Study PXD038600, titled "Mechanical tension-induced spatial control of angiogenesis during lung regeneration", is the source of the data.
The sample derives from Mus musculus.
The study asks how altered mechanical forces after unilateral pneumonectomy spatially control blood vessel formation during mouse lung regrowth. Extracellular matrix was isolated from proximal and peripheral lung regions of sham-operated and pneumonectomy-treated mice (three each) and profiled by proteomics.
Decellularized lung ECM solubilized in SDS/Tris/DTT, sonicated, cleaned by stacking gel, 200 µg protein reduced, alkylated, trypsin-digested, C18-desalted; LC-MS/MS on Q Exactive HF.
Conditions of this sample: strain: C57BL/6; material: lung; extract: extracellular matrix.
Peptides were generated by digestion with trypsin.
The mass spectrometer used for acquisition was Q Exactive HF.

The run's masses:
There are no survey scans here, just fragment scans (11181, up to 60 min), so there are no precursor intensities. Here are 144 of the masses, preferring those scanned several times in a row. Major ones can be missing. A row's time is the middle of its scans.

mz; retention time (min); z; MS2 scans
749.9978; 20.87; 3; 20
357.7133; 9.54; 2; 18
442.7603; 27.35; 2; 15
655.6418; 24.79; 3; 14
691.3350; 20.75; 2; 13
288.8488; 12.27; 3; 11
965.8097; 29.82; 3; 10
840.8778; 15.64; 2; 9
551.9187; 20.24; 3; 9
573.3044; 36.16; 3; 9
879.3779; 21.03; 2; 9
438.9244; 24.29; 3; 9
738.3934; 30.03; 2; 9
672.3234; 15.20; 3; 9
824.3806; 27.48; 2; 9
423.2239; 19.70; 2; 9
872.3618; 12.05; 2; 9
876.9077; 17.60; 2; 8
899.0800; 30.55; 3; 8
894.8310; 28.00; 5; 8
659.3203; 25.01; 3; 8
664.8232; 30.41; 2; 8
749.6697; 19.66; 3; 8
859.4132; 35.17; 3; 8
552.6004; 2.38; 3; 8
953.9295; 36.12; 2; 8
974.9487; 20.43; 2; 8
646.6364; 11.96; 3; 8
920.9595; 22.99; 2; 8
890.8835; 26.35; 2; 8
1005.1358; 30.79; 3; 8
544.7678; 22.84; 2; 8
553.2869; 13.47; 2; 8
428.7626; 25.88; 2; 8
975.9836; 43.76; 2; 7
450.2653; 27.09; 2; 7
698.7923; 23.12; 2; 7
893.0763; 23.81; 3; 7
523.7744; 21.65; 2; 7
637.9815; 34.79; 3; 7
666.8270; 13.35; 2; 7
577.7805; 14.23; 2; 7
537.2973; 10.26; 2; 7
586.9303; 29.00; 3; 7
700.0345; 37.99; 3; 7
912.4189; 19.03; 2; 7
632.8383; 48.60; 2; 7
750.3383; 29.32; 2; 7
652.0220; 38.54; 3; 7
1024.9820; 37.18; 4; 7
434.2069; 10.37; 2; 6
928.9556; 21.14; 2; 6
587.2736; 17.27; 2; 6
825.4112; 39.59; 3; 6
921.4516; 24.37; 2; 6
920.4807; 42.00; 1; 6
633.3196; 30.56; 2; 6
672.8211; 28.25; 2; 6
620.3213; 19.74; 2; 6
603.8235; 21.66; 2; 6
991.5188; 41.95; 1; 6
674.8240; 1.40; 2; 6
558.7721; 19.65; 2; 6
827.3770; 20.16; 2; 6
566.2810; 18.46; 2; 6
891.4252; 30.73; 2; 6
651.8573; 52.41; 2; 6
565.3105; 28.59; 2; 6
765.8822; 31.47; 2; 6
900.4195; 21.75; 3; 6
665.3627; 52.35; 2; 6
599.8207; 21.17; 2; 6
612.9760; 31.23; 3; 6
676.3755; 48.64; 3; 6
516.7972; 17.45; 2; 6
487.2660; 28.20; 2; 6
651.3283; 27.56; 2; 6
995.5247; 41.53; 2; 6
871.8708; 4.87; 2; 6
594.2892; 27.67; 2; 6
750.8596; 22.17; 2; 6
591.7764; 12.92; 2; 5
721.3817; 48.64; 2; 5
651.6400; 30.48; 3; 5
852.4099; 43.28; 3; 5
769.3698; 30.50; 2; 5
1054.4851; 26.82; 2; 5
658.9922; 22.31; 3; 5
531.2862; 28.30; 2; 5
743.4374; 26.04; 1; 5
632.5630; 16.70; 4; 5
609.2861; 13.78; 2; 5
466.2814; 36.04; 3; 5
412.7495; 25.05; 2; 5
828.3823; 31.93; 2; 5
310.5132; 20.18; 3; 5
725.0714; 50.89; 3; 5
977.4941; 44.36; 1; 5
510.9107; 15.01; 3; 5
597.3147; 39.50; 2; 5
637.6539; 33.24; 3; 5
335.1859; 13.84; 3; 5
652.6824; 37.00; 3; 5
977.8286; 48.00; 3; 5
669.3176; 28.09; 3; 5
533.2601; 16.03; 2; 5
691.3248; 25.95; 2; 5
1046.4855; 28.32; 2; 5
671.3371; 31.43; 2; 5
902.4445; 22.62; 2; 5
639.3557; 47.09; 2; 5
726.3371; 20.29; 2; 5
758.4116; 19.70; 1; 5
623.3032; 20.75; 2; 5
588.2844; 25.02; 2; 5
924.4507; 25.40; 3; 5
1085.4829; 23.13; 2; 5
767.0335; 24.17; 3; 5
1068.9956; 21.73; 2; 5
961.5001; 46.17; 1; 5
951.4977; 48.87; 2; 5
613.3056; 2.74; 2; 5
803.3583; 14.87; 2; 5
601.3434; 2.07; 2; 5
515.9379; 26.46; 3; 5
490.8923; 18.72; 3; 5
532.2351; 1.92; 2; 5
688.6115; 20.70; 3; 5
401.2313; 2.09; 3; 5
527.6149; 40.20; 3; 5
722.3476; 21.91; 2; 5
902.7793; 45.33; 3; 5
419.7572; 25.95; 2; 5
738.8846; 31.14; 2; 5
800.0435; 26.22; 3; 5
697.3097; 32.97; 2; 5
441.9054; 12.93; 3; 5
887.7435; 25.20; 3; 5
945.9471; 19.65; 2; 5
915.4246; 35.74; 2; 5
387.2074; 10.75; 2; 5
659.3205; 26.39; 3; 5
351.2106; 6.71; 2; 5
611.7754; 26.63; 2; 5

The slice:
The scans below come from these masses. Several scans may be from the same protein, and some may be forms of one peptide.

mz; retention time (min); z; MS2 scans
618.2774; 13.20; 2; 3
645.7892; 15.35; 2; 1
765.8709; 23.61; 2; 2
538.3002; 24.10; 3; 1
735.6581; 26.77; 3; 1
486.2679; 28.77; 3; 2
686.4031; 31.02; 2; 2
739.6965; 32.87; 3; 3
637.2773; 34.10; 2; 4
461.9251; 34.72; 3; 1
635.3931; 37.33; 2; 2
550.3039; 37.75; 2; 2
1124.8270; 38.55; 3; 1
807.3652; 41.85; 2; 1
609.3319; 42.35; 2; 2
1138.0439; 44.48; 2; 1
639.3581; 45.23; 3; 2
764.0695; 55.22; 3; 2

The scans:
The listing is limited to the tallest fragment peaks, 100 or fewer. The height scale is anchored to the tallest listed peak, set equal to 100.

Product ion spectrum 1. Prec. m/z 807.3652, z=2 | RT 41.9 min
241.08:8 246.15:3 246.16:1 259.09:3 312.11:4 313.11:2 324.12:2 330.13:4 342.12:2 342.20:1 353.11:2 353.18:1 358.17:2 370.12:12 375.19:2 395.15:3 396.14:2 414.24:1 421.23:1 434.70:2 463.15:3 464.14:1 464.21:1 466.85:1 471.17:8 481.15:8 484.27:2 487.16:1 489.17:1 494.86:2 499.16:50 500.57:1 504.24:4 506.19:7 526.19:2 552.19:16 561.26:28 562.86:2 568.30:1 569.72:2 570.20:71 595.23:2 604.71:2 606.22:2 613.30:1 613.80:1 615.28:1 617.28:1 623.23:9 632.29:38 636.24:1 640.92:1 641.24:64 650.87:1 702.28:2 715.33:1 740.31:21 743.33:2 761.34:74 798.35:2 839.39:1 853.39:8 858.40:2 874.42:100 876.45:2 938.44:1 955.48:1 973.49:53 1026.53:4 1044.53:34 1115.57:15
Ions assigned: 241.08 b2, 246.16 y2, 330.13 internal-EEA, 342.12 a3, 342.20 internal-VLE, 358.17 y3-NH3, 370.12 b3, 471.17 a4, 481.15 b4-H2O, 499.16 b4, 504.24 y4, 552.19 b5-H2O, 561.26 y5, 570.20 b5, 613.80 y12-H2O²⁺, 623.23 b6-H2O, 632.29 y6, 641.24 b6, 740.31 b7, 743.33 y7-H2O, 761.34 y7, 798.35 prec-H2O²⁺, 853.39 b8, 874.42 y8, 955.48 y9-H2O, 973.49 y9, 1026.53 y10-H2O, 1044.53 y10, 1115.57 y11
Call: (pyro)-QEEEAAVLEAGEEAR (confidence 0.99)
Source protein: Myosin-14 (Myh14, Q6URW6)

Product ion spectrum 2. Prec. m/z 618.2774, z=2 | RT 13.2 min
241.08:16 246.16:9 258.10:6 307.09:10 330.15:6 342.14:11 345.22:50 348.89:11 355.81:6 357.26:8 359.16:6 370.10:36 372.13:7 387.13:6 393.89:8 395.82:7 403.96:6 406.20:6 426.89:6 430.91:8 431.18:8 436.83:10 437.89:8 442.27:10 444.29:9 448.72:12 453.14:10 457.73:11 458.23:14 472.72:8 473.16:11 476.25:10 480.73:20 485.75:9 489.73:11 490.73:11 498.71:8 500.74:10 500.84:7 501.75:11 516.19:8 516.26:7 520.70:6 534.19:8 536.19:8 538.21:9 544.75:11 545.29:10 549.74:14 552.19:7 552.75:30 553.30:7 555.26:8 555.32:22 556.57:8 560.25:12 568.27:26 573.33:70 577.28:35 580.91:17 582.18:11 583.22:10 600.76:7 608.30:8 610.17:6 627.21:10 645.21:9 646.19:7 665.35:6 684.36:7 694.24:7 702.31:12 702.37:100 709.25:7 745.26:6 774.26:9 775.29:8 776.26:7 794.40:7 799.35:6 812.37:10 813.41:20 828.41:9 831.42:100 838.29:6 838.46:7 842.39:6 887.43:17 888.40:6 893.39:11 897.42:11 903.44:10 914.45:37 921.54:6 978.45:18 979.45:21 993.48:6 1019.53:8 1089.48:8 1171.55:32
Ions assigned: 241.08 b2-NH3, 246.16 y2, 258.10 b2, 345.22 y3, 387.13 b3-H2O, 444.29 y4, 480.73 y8-H2O²⁺, 489.73 y8²⁺, 534.19 b4, 544.75 y9-H2O²⁺, 555.32 y5-H2O, 573.33 y5, 645.21 b5-H2O, 646.19 b5-NH3, 684.36 y6-H2O, 702.37 y6, 774.26 b6-H2O, 813.41 y7-H2O, 831.42 y7, 914.45 y8-CH4SO, 978.45 y8, 979.45 y8 13C, 1089.48 y9-NH3
Call: EQM(ox)EEEVVAR (confidence 0.99)
Source protein: Myosin-14 (Myh14, Q6URW6)

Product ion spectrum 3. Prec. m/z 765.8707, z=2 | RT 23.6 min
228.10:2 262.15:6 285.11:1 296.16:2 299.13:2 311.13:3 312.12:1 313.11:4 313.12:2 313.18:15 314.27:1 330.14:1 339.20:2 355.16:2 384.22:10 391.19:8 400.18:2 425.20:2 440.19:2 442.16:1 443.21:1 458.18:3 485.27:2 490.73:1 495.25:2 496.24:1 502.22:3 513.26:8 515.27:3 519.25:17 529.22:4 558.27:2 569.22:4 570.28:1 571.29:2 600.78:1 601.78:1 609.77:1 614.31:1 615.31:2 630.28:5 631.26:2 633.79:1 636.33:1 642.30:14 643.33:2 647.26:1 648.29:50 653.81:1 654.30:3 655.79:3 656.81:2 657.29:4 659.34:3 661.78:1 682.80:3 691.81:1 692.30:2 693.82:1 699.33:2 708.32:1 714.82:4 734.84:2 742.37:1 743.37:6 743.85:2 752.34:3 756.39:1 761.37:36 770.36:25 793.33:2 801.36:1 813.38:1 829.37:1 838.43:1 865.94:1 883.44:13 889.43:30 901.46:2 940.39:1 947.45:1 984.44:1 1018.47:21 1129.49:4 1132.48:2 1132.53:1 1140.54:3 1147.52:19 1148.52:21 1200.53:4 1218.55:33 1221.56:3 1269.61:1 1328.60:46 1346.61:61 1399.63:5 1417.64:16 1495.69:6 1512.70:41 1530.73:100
Ions assigned: 262.15 y2, 296.16 b3-NH3, 313.18 b3, 384.22 b4, 391.19 y3, 400.18 internal-AQAE, 458.18 internal-QAEE, 485.27 a5, 495.25 b5-H2O, 496.24 b5-NH3, 502.22 y4-NH3, 513.26 b5, 519.25 y4, 600.78 y10-H2O²⁺, 609.77 y10²⁺, 614.31 a6, 630.28 y5-H2O, 631.26 y5-NH3, 642.30 b6, 648.29 y5, 742.37 a7, 743.37 y6-H2O, 761.37 y6, 770.36 b7, 883.44 b8, 889.43 y7, 1018.47 y8, 1129.49 y9-H2O, 1140.54 b10, 1147.52 y9, 1148.52 y9 13C, 1200.53 y10-H2O, 1218.55 y10, 1269.61 b11, 1328.60 y11-H2O, 1346.61 y11, 1399.63 y12-H2O, 1417.64 y12, 1530.73 prec
Call: LAQAEEQLEQESR (confidence 0.99)
Source protein: Myosin-14 (Myh14, Q6URW6)

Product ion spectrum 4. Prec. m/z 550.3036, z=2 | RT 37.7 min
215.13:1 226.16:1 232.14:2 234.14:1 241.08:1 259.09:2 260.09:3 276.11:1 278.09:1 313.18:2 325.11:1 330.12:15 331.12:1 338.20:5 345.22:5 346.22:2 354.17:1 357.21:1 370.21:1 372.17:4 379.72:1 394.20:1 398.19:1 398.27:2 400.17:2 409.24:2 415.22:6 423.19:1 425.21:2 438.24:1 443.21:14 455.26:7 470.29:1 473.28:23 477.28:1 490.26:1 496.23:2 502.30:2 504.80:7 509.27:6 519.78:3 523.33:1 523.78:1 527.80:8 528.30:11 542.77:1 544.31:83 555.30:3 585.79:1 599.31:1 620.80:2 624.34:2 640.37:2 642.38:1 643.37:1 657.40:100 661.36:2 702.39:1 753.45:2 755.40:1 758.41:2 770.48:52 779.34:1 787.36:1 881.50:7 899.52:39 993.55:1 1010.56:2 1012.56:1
Ions assigned: 232.14 y2, 313.18 internal-LAQ, 330.12 b3, 345.22 y3, 372.17 internal-EEL, 415.22 a4, 425.21 b4-H2O, 443.21 b4, 473.28 y4, 544.31 y5, 640.37 y6-NH3, 657.40 y6, 753.45 y7-NH3, 770.48 y7, 881.50 y8-H2O, 899.52 y8, 1010.56 y9-H2O
Call: AEELLAQLGR (confidence 0.99)
Source protein: Myosin-14 (Myh14, Q6URW6)

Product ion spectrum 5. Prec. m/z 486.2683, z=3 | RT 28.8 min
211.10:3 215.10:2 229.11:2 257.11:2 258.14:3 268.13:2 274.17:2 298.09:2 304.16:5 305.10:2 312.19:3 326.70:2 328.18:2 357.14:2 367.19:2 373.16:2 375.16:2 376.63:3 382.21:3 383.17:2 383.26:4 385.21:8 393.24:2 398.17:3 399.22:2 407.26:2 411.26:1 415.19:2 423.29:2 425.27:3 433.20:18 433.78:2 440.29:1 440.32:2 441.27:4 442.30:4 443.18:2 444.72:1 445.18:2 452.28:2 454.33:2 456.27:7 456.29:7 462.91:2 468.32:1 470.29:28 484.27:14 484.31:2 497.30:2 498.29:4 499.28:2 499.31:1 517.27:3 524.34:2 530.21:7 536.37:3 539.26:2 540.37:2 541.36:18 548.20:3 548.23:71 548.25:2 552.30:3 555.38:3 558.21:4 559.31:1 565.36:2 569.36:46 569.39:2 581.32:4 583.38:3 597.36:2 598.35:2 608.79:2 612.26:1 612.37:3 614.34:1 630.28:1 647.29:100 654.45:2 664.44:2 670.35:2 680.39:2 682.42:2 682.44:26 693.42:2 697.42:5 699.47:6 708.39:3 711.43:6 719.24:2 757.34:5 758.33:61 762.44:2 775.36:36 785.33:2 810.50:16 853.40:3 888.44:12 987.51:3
Ions assigned: 304.16 y2, 328.18 internal-EVV, 415.19 y3-H2O, 433.20 y3, 440.29 internal-VVLQ, 441.27 internal-EVVL, 442.30 a4, 444.72 y7²⁺, 452.28 b4-H2O, 456.27 internal-KEVV, 470.29 b4, 530.21 y4-H2O, 541.36 a5, 548.23 y4, 569.36 b5, 630.28 y5-NH3, 647.29 y5, 654.45 a6, 664.44 b6-H2O, 682.44 b6, 757.34 y6-H2O, 758.33 y6-NH3, 775.36 y6, 810.50 b7, 888.44 y7, 987.51 y8
Call: LKEVVLQVDEER (confidence 0.99)
Source protein: Myosin-14 (Myh14, Q6URW6)

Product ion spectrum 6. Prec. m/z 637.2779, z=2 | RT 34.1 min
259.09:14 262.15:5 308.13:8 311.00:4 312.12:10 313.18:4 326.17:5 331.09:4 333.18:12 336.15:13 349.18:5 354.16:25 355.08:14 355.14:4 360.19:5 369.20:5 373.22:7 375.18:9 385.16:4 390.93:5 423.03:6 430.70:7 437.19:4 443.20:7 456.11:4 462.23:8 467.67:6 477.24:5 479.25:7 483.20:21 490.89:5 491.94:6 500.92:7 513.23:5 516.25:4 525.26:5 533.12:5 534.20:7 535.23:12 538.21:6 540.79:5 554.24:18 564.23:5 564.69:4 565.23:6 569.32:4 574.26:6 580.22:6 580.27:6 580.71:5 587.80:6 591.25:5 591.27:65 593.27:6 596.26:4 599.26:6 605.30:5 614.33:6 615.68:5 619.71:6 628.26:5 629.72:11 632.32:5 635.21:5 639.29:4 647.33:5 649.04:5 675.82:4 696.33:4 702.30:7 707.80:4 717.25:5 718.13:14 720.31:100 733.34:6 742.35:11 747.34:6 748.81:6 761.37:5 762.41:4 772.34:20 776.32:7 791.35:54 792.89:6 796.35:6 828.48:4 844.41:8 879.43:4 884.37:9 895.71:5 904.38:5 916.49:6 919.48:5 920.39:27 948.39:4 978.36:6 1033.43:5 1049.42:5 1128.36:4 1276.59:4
Ions assigned: 262.15 y2, 326.17 a3, 333.18 y3, 336.15 b3-H2O, 354.16 b3, 462.23 y4, 483.20 b4, 554.24 b5, 591.27 y5, 628.26 prec-H2O²⁺, 702.30 y6-H2O, 720.31 y6, 791.35 y7, 920.39 y8, 1049.42 y9
Call: (pyro)-QLEEAEEEASR (confidence 0.99)
Source protein: Myosin-14 (Myh14, Q6URW6)

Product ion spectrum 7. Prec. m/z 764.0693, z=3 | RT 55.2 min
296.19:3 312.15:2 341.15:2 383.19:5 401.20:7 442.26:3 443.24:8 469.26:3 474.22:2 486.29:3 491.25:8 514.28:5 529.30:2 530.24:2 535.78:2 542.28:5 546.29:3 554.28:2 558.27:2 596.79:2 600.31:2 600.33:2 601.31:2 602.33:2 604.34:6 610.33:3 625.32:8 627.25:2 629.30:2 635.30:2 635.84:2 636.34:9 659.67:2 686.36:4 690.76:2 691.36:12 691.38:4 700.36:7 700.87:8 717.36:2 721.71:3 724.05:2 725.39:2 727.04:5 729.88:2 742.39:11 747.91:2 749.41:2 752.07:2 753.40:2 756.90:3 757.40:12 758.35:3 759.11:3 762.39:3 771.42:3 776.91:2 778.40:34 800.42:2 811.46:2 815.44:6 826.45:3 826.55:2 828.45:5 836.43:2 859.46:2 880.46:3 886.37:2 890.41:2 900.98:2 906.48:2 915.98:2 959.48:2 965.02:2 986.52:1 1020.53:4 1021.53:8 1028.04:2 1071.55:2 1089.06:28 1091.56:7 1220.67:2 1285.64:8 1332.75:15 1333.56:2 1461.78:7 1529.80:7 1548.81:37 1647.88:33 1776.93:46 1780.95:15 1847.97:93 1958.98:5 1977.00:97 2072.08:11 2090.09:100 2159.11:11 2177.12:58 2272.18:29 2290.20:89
Ions assigned: 296.19 b3-H2O, 442.26 internal-ELKA, 443.24 b4, 486.29 a5, 491.25 y4, 514.28 b5, 546.29 y10²⁺, 600.33 b11²⁺, 604.34 y5, 610.33 y11²⁺, 625.32 b6-H2O, 635.84 b12²⁺, 659.67 y18³⁺, 691.36 y6, 700.36 b13²⁺, 742.39 b7, 756.90 b14²⁺, 778.40 y7, 800.42 b15²⁺, 815.44 y15-H2O²⁺, 880.46 y16-NH3²⁺, 1020.53 y9, 1071.55 b10, 1089.06 y20²⁺, 1091.56 y10, 1332.75 y12, 1461.78 y13, 1548.81 y14, 1647.88 y15, 1776.93 y16, 1847.97 y17, 1958.98 y18-H2O, 1977.00 y18, 2072.08 y19-H2O, 2090.09 y19, 2159.11 y20-H2O, 2177.12 y20, 2290.20 prec
Call: LSLEAEVSELKAELSSLQTSR (confidence 0.99)
Source protein: Myosin-14 (Myh14, Q6URW6)

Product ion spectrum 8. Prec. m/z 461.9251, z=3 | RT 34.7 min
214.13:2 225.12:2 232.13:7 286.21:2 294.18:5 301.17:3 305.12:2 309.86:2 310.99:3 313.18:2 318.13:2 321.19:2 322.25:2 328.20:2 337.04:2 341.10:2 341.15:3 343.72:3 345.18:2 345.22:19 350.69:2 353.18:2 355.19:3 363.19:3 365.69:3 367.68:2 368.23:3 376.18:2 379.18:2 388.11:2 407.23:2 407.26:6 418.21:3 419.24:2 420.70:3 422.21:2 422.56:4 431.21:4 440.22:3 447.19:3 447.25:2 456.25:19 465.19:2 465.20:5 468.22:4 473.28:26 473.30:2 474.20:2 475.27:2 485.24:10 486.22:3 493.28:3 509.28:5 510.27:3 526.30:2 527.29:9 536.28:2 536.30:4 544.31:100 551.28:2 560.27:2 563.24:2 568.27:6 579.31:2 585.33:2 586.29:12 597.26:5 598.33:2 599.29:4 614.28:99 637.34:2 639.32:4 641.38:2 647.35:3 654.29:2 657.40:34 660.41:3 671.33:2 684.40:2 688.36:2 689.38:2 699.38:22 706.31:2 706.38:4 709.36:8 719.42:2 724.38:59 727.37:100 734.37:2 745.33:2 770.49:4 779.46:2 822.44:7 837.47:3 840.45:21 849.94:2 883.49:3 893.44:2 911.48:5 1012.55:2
Against scan 4, this peptide measures about 284.16 Da heavier. Recurring here: that scan's y3, y4, y5, y6 and y7. Moved by the same mass: scan 4's b3 to 614.28 (b5 here), b4 to 727.37 (b6 here).
Ions assigned: 214.13 y2-H2O, 313.18 internal-LAQ, 328.20 y3-NH3, 345.22 y3, 355.19 b6-H2O²⁺, 419.24 y11³⁺, 447.25 b8-H2O²⁺, 456.25 b8²⁺, 468.22 b4-NH3, 473.28 y4, 485.24 b4, 486.22 internal-RAEE, 527.29 y5-NH3, 544.31 y5, 586.29 a5, 597.26 b5-NH3, 614.28 b5, 657.40 y6, 699.38 a6, 709.36 b6-H2O, 727.37 b6, 770.49 y7, 822.44 b7-H2O, 840.45 b7, 883.49 a8, 911.48 b8
Call: QRAEELLAQLGR (confidence 0.99)
Source protein: Myosin-14 (Myh14, Q6URW6)

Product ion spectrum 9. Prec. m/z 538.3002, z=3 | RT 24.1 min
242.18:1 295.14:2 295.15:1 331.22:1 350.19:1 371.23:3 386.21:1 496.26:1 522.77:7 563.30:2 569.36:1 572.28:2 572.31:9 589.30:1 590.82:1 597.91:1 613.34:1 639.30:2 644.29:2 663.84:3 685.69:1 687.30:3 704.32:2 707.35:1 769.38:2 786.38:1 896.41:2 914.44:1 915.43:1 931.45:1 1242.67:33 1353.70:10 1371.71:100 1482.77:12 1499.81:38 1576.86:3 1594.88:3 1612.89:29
Against scan 5, this peptide measures about 156.10 Da heavier. Shared peaks include that scan's b5. Moved by the same mass, divided by the ion's charge: scan 5's y3 to 589.30 (y4 here), y4 to 704.32 (y5 here), y6 to 931.45 (y7 here), y7²⁺ to 522.77 (y8²⁺ here).
Ions assigned: 242.18 b2, 295.15 y4²⁺, 331.22 y2, 371.23 b3, 522.77 y8²⁺, 563.30 y9-H2O²⁺, 569.36 b5, 572.31 y9²⁺, 589.30 y4, 687.30 y5-NH3, 704.32 y5, 786.38 y6-NH3, 931.45 y7, 1242.67 y10, 1353.70 y11-H2O, 1371.71 y11, 1482.77 y12-NH3, 1499.81 y12, 1612.89 prec
Call: LKEVVLQVDEERR (confidence 0.99)
Source protein: Myosin-14 (Myh14, Q6URW6)

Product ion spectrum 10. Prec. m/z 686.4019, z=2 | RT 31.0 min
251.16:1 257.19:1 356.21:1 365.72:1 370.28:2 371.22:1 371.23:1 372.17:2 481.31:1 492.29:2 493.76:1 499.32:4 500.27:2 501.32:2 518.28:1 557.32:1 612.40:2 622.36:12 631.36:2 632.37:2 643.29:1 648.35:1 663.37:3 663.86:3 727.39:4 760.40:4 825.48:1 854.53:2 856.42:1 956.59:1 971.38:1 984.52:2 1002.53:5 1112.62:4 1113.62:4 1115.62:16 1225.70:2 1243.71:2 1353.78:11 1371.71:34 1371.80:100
Ions assigned: 257.19 b2, 370.28 b3, 371.22 b6²⁺, 372.17 internal-ELE, 481.31 b4-H2O, 492.29 b8²⁺, 499.32 b4, 500.27 y4-H2O, 518.28 y4, 612.40 b5, 622.36 y10²⁺, 631.36 y5, 760.40 y6, 854.53 b7, 984.52 y8-H2O, 1002.53 y8, 1112.62 b9, 1113.62 b9 13C, 1115.62 y9, 1225.70 b10, 1243.71 y10, 1371.80 prec
Call: KKLELELEELK (confidence 0.99)
Source protein: Myosin-14 (Myh14, Q6URW6)

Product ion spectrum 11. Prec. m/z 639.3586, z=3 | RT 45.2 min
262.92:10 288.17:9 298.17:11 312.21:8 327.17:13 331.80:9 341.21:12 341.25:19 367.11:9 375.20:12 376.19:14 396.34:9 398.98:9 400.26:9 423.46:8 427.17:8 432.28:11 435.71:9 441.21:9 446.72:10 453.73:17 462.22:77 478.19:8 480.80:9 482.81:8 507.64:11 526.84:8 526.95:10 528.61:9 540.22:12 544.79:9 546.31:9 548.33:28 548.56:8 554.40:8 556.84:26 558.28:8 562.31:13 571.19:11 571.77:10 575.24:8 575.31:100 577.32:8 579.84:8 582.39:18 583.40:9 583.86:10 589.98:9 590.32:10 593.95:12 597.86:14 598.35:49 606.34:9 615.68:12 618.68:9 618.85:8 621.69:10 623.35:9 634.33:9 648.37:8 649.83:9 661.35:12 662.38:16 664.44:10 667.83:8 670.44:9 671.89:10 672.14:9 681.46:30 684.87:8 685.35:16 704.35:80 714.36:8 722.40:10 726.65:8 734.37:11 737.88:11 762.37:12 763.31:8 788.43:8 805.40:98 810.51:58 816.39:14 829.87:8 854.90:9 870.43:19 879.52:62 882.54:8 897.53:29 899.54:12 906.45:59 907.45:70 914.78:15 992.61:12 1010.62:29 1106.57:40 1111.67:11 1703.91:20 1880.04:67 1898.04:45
Ions assigned: 288.17 y5²⁺, 341.21 internal-VLQ, 341.25 b3, 375.20 y3, 453.73 y8²⁺, 462.22 y4, 544.79 y10-H2O²⁺, 554.40 a5, 558.28 y5-NH3, 575.31 y5, 582.39 b5, 597.86 b11-H2O²⁺, 598.35 b11-NH3²⁺, 662.38 b12-H2O²⁺, 664.44 b6-NH3, 667.83 y12²⁺, 681.46 b6, 704.35 y6, 805.40 y7, 810.51 b7, 879.52 b8-H2O, 897.53 b8, 906.45 y8, 992.61 b9-H2O, 1010.62 b9, 1106.57 y10, 1111.67 b10
Call: KLVLQVESLTTELSAER (confidence 0.99)
Source protein: Myosin-14 (Myh14, Q6URW6)

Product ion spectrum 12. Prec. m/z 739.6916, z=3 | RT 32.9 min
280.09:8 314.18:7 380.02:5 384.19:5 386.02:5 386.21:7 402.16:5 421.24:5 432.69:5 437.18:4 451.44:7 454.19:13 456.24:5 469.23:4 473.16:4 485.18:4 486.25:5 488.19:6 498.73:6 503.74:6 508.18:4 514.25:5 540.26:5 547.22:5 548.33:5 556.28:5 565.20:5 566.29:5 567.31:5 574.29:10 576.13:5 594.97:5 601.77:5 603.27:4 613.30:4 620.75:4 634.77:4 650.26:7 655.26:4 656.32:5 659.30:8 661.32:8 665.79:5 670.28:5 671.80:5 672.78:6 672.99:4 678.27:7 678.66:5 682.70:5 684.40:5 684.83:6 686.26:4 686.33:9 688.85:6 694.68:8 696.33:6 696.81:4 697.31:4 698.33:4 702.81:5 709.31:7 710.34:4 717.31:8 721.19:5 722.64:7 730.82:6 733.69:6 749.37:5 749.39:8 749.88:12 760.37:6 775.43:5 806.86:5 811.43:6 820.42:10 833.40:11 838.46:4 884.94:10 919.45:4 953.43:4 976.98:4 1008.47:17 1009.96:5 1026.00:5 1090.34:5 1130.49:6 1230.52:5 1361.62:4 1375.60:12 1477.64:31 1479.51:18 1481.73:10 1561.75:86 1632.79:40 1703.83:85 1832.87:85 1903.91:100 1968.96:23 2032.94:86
Ions assigned: 514.25 b5, 556.28 b11²⁺, 656.32 b7, 684.83 b13-H2O²⁺, 696.33 y11²⁺, 733.69 prec-H2O³⁺, 1008.47 y18-NH3²⁺, 1561.75 y13, 1632.79 y14, 1703.83 y15, 1832.87 y16, 1903.91 y17, 1968.96 y18-CH4SO, 2032.94 y18
Call: ALEAEAAGLREQM(ox)EEEVVAR (confidence 0.85)
Source protein: Myosin-14 (Myh14, Q6URW6)

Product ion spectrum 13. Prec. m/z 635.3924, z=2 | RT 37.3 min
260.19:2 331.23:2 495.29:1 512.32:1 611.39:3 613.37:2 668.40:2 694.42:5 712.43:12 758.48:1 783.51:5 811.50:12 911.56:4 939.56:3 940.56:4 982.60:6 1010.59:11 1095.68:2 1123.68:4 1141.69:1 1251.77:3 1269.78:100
Ions assigned: 260.19 y2, 331.23 y3, 495.29 b4-NH3, 512.32 b4, 611.39 b5, 694.42 b6-H2O, 712.43 b6, 758.48 y7, 783.51 a7, 811.50 b7, 911.56 a8, 939.56 b8, 982.60 y9-H2O, 1010.59 b9, 1095.68 a10, 1123.68 b10, 1269.78 prec
Call: LRLEVTVQALK (confidence 0.99)
Source protein: Myosin-14 (Myh14, Q6URW6)

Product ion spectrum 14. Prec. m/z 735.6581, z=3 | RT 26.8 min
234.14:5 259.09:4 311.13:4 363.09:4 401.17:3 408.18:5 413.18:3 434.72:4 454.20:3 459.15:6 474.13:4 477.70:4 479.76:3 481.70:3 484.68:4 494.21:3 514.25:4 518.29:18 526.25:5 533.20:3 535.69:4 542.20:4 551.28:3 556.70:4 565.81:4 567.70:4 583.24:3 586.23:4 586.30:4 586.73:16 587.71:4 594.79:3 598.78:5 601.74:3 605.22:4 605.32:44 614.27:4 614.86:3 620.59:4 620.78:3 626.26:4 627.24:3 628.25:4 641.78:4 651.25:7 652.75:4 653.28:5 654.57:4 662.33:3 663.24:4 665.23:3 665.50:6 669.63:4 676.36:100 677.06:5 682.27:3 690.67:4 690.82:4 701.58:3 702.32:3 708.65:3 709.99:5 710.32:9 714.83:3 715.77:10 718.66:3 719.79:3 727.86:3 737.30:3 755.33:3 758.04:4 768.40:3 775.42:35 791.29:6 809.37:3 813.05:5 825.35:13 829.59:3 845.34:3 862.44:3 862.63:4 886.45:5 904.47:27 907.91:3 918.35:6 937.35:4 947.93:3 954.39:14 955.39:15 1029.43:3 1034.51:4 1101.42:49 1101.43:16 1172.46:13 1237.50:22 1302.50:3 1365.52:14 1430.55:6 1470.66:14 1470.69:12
Ions assigned: 234.14 y2, 311.13 b3, 413.18 b7²⁺, 477.70 b8²⁺, 518.29 y5, 542.20 b9-H2O²⁺, 586.73 b10²⁺, 605.32 y6, 651.25 b11²⁺, 676.36 y7, 690.82 y13²⁺, 710.32 b6, 715.77 b12²⁺, 775.42 y8, 825.35 b7, 886.45 y9-H2O, 904.47 y9, 937.35 b8-NH3, 947.93 y17²⁺, 954.39 b8, 955.39 b8 13C, 1101.43 b9, 1172.46 b10, 1237.50 b11-CH4SO, 1430.55 b12
Call: (pyro)-QAQQDRDEM(ox)AEEVASGNLSK (confidence 0.99)
Source protein: Myosin-14 (Myh14, Q6URW6)

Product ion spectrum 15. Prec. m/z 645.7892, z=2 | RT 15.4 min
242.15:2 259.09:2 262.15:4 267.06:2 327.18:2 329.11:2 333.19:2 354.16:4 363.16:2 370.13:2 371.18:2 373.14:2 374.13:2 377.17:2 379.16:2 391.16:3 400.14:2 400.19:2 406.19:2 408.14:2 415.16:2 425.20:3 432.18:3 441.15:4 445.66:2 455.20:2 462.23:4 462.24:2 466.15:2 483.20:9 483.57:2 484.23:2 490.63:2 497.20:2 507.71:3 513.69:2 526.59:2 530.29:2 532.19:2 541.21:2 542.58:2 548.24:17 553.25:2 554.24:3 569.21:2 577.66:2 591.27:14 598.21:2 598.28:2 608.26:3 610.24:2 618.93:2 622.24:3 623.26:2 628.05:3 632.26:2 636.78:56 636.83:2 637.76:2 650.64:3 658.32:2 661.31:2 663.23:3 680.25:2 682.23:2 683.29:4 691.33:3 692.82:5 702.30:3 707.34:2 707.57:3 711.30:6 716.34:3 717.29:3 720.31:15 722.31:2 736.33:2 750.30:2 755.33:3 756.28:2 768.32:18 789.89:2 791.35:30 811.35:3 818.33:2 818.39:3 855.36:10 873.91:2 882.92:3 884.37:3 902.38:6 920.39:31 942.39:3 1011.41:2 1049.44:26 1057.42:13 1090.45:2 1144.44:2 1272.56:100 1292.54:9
Against scan 6, this peptide measures about 17.02 Da heavier. Shared peaks include scan 6's y2, y3, y4, y5, y6, y7, y8 and y9.
Ions assigned: 242.15 b2, 262.15 y2, 333.19 y3, 354.16 b3-NH3, 462.23 y4, 483.20 b4-NH3, 554.24 b5-NH3, 591.27 y5, 636.78 prec-H2O²⁺, 683.29 b6-NH3, 702.30 y6-H2O, 720.31 y6, 791.35 y7, 811.35 b7-H2O, 902.38 y8-H2O, 920.39 y8, 1049.44 y9
Call: QLEEAEEEASR (confidence 0.99)
Source protein: Myosin-14 (Myh14, Q6URW6)

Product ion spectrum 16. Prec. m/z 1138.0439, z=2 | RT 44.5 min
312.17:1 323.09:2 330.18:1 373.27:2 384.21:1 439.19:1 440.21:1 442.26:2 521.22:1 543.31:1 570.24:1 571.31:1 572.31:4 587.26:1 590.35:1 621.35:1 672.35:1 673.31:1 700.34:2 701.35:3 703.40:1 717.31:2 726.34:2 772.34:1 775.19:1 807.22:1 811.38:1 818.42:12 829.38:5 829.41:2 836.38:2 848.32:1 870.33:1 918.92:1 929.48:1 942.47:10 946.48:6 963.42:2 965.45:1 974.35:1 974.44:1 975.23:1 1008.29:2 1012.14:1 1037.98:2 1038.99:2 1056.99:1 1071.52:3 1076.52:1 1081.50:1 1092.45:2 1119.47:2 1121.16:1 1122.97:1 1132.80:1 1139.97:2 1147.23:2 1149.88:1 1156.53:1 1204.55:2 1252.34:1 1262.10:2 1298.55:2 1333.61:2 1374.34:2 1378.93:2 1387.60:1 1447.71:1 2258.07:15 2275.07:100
Ions assigned: 373.27 y3, 543.31 a5, 571.31 b5, 672.35 a6, 700.34 b6, 703.40 y6, 811.38 b7-H2O, 818.42 y7, 829.38 b7, 942.47 b8, 946.48 y8, 965.45 y16-NH3²⁺, 1037.98 y17²⁺, 1071.52 b9, 1081.50 y18²⁺, 1204.55 y10, 1333.61 y11, 2275.07 prec
Call: LSQLEEELEEEQN(deam)NSELLK (confidence 0.90)
Source protein: Myosin-14 (Myh14, Q6URW6)

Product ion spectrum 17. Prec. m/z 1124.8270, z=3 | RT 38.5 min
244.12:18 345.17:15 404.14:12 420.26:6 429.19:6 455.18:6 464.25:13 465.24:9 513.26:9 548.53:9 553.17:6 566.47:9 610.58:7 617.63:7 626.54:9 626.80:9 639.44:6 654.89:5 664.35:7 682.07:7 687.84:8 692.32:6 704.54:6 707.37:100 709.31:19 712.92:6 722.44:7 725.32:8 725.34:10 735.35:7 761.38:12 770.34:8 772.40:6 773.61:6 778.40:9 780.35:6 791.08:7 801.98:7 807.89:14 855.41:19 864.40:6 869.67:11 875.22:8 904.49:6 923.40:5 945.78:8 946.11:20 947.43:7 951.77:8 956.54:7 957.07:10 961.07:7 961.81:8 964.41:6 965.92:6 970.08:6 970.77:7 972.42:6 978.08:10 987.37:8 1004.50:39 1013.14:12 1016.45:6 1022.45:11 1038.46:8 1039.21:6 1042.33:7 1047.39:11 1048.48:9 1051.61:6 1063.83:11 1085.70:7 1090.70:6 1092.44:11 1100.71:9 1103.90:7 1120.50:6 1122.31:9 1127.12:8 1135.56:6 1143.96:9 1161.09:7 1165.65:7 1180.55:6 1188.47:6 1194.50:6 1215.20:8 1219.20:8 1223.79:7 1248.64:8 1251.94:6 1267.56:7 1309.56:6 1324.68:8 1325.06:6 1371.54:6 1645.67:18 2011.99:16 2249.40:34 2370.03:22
Ions assigned: 345.17 y3, 429.19 b4, 464.25 internal-PPPAT, 513.26 y5, 707.37 y7, 761.38 y8-NH3, 778.40 y8, 1004.50 y10, 1188.47 b11, 1645.67 b16
Call: LEEGVASDEEEAEGAEPGSAPGQEPEAPPPATPQ (confidence 0.60)
Source protein: Myosin-14 (Myh14, Q6URW6), if the peptide is right

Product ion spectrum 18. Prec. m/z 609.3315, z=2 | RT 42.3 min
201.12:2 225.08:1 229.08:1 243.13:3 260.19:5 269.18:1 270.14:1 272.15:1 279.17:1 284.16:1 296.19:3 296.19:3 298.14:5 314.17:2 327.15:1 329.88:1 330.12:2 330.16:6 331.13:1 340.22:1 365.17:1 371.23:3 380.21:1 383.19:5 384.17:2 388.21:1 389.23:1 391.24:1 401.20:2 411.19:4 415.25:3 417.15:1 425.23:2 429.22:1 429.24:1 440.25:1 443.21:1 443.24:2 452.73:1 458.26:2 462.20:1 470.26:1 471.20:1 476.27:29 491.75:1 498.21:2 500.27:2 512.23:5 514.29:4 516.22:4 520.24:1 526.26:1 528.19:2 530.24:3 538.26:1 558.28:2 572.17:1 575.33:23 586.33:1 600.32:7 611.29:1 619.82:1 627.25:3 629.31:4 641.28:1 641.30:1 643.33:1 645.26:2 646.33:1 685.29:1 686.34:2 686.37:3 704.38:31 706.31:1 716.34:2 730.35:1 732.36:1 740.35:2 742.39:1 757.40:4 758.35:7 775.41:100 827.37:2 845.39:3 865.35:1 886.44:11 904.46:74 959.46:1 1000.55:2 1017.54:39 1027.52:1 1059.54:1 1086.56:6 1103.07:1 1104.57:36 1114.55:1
Compared with scan 7, the neutral mass is about 1072.54 Da lighter. Shared peaks include scan 7's b4, b5 and b7. Shifted by that mass: that scan's y14 to 476.27 (y4 here), y15 to 575.33 (y5 here), y16 to 704.38 (y6 here), y17 to 775.41 (y7 here), y18 to 904.46 (y8 here).
Ions assigned: 201.12 b2, 260.19 y2, 279.17 y5-H2O²⁺, 296.19 b3-H2O, 330.12 internal-EAE, 371.23 y3-H2O, 388.21 y7²⁺, 389.23 y3, 401.20 internal-SLEA, 415.25 a4, 425.23 b4-H2O, 443.21 internal-LEAE, 443.24 b4, 452.73 y8²⁺, 458.26 y4-H2O, 476.27 y4, 500.27 y9-H2O²⁺, 514.29 b5, 575.33 y5, 600.32 prec-H2O²⁺, 643.33 b6, 686.37 y6-H2O, 704.38 y6, 742.39 b7, 757.40 y7-H2O, 775.41 y7, 886.44 y8-H2O, 904.46 y8, 1017.54 y9, 1086.56 y10-H2O, 1104.57 y10
Call: LSLEAEVSELK (confidence 0.99)
Source protein: Myosin-14 (Myh14, Q6URW6)

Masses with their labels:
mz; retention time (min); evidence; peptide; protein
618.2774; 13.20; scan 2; EQM(ox)EEEVVAR; Myh14
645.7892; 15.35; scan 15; QLEEAEEEASR; Myh14
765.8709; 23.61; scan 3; LAQAEEQLEQESR; Myh14
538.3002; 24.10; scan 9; LKEVVLQVDEERR; Myh14
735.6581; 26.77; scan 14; (pyro)-QAQQDRDEM(ox)AEEVASGNLSK; Myh14
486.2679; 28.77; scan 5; LKEVVLQVDEER; Myh14
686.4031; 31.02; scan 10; KKLELELEELK; Myh14
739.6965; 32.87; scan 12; ALEAEAAGLREQM(ox)EEEVVAR; Myh14
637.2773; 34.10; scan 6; (pyro)-QLEEAEEEASR; Myh14
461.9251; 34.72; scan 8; QRAEELLAQLGR; Myh14
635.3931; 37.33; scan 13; LRLEVTVQALK; Myh14
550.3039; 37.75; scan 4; AEELLAQLGR; Myh14
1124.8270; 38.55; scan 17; LEEGVASDEEEAEGAEPGSAPGQEPEAPPPATPQ (uncertain); Myh14, if the peptide is right
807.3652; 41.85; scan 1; (pyro)-QEEEAAVLEAGEEAR; Myh14
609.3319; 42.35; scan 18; LSLEAEVSELK; Myh14
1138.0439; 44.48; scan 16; LSQLEEELEEEQN(deam)NSELLK; Myh14
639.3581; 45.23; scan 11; KLVLQVESLTTELSAER; Myh14
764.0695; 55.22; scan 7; LSLEAEVSELKAELSSLQTSR; Myh14

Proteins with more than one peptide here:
- Scans 1, 2, 3, 4, 5, 6, 7, 8, 9, 10, 11, 12, 13, 14, 15, 16 and 18: 16 peptides of Myosin-14 (Myh14, Q6URW6). These scans cover residues 1097-1108, 1248-1268, 1361-1380, 1401-1415, 1584-1594, 1641-1651, 1726-1745, 1759-1777, 1782-1798, 1844-1856, 1872-1884 and 1906-1916 of its 2000 residues. Scan 17 may belong here too.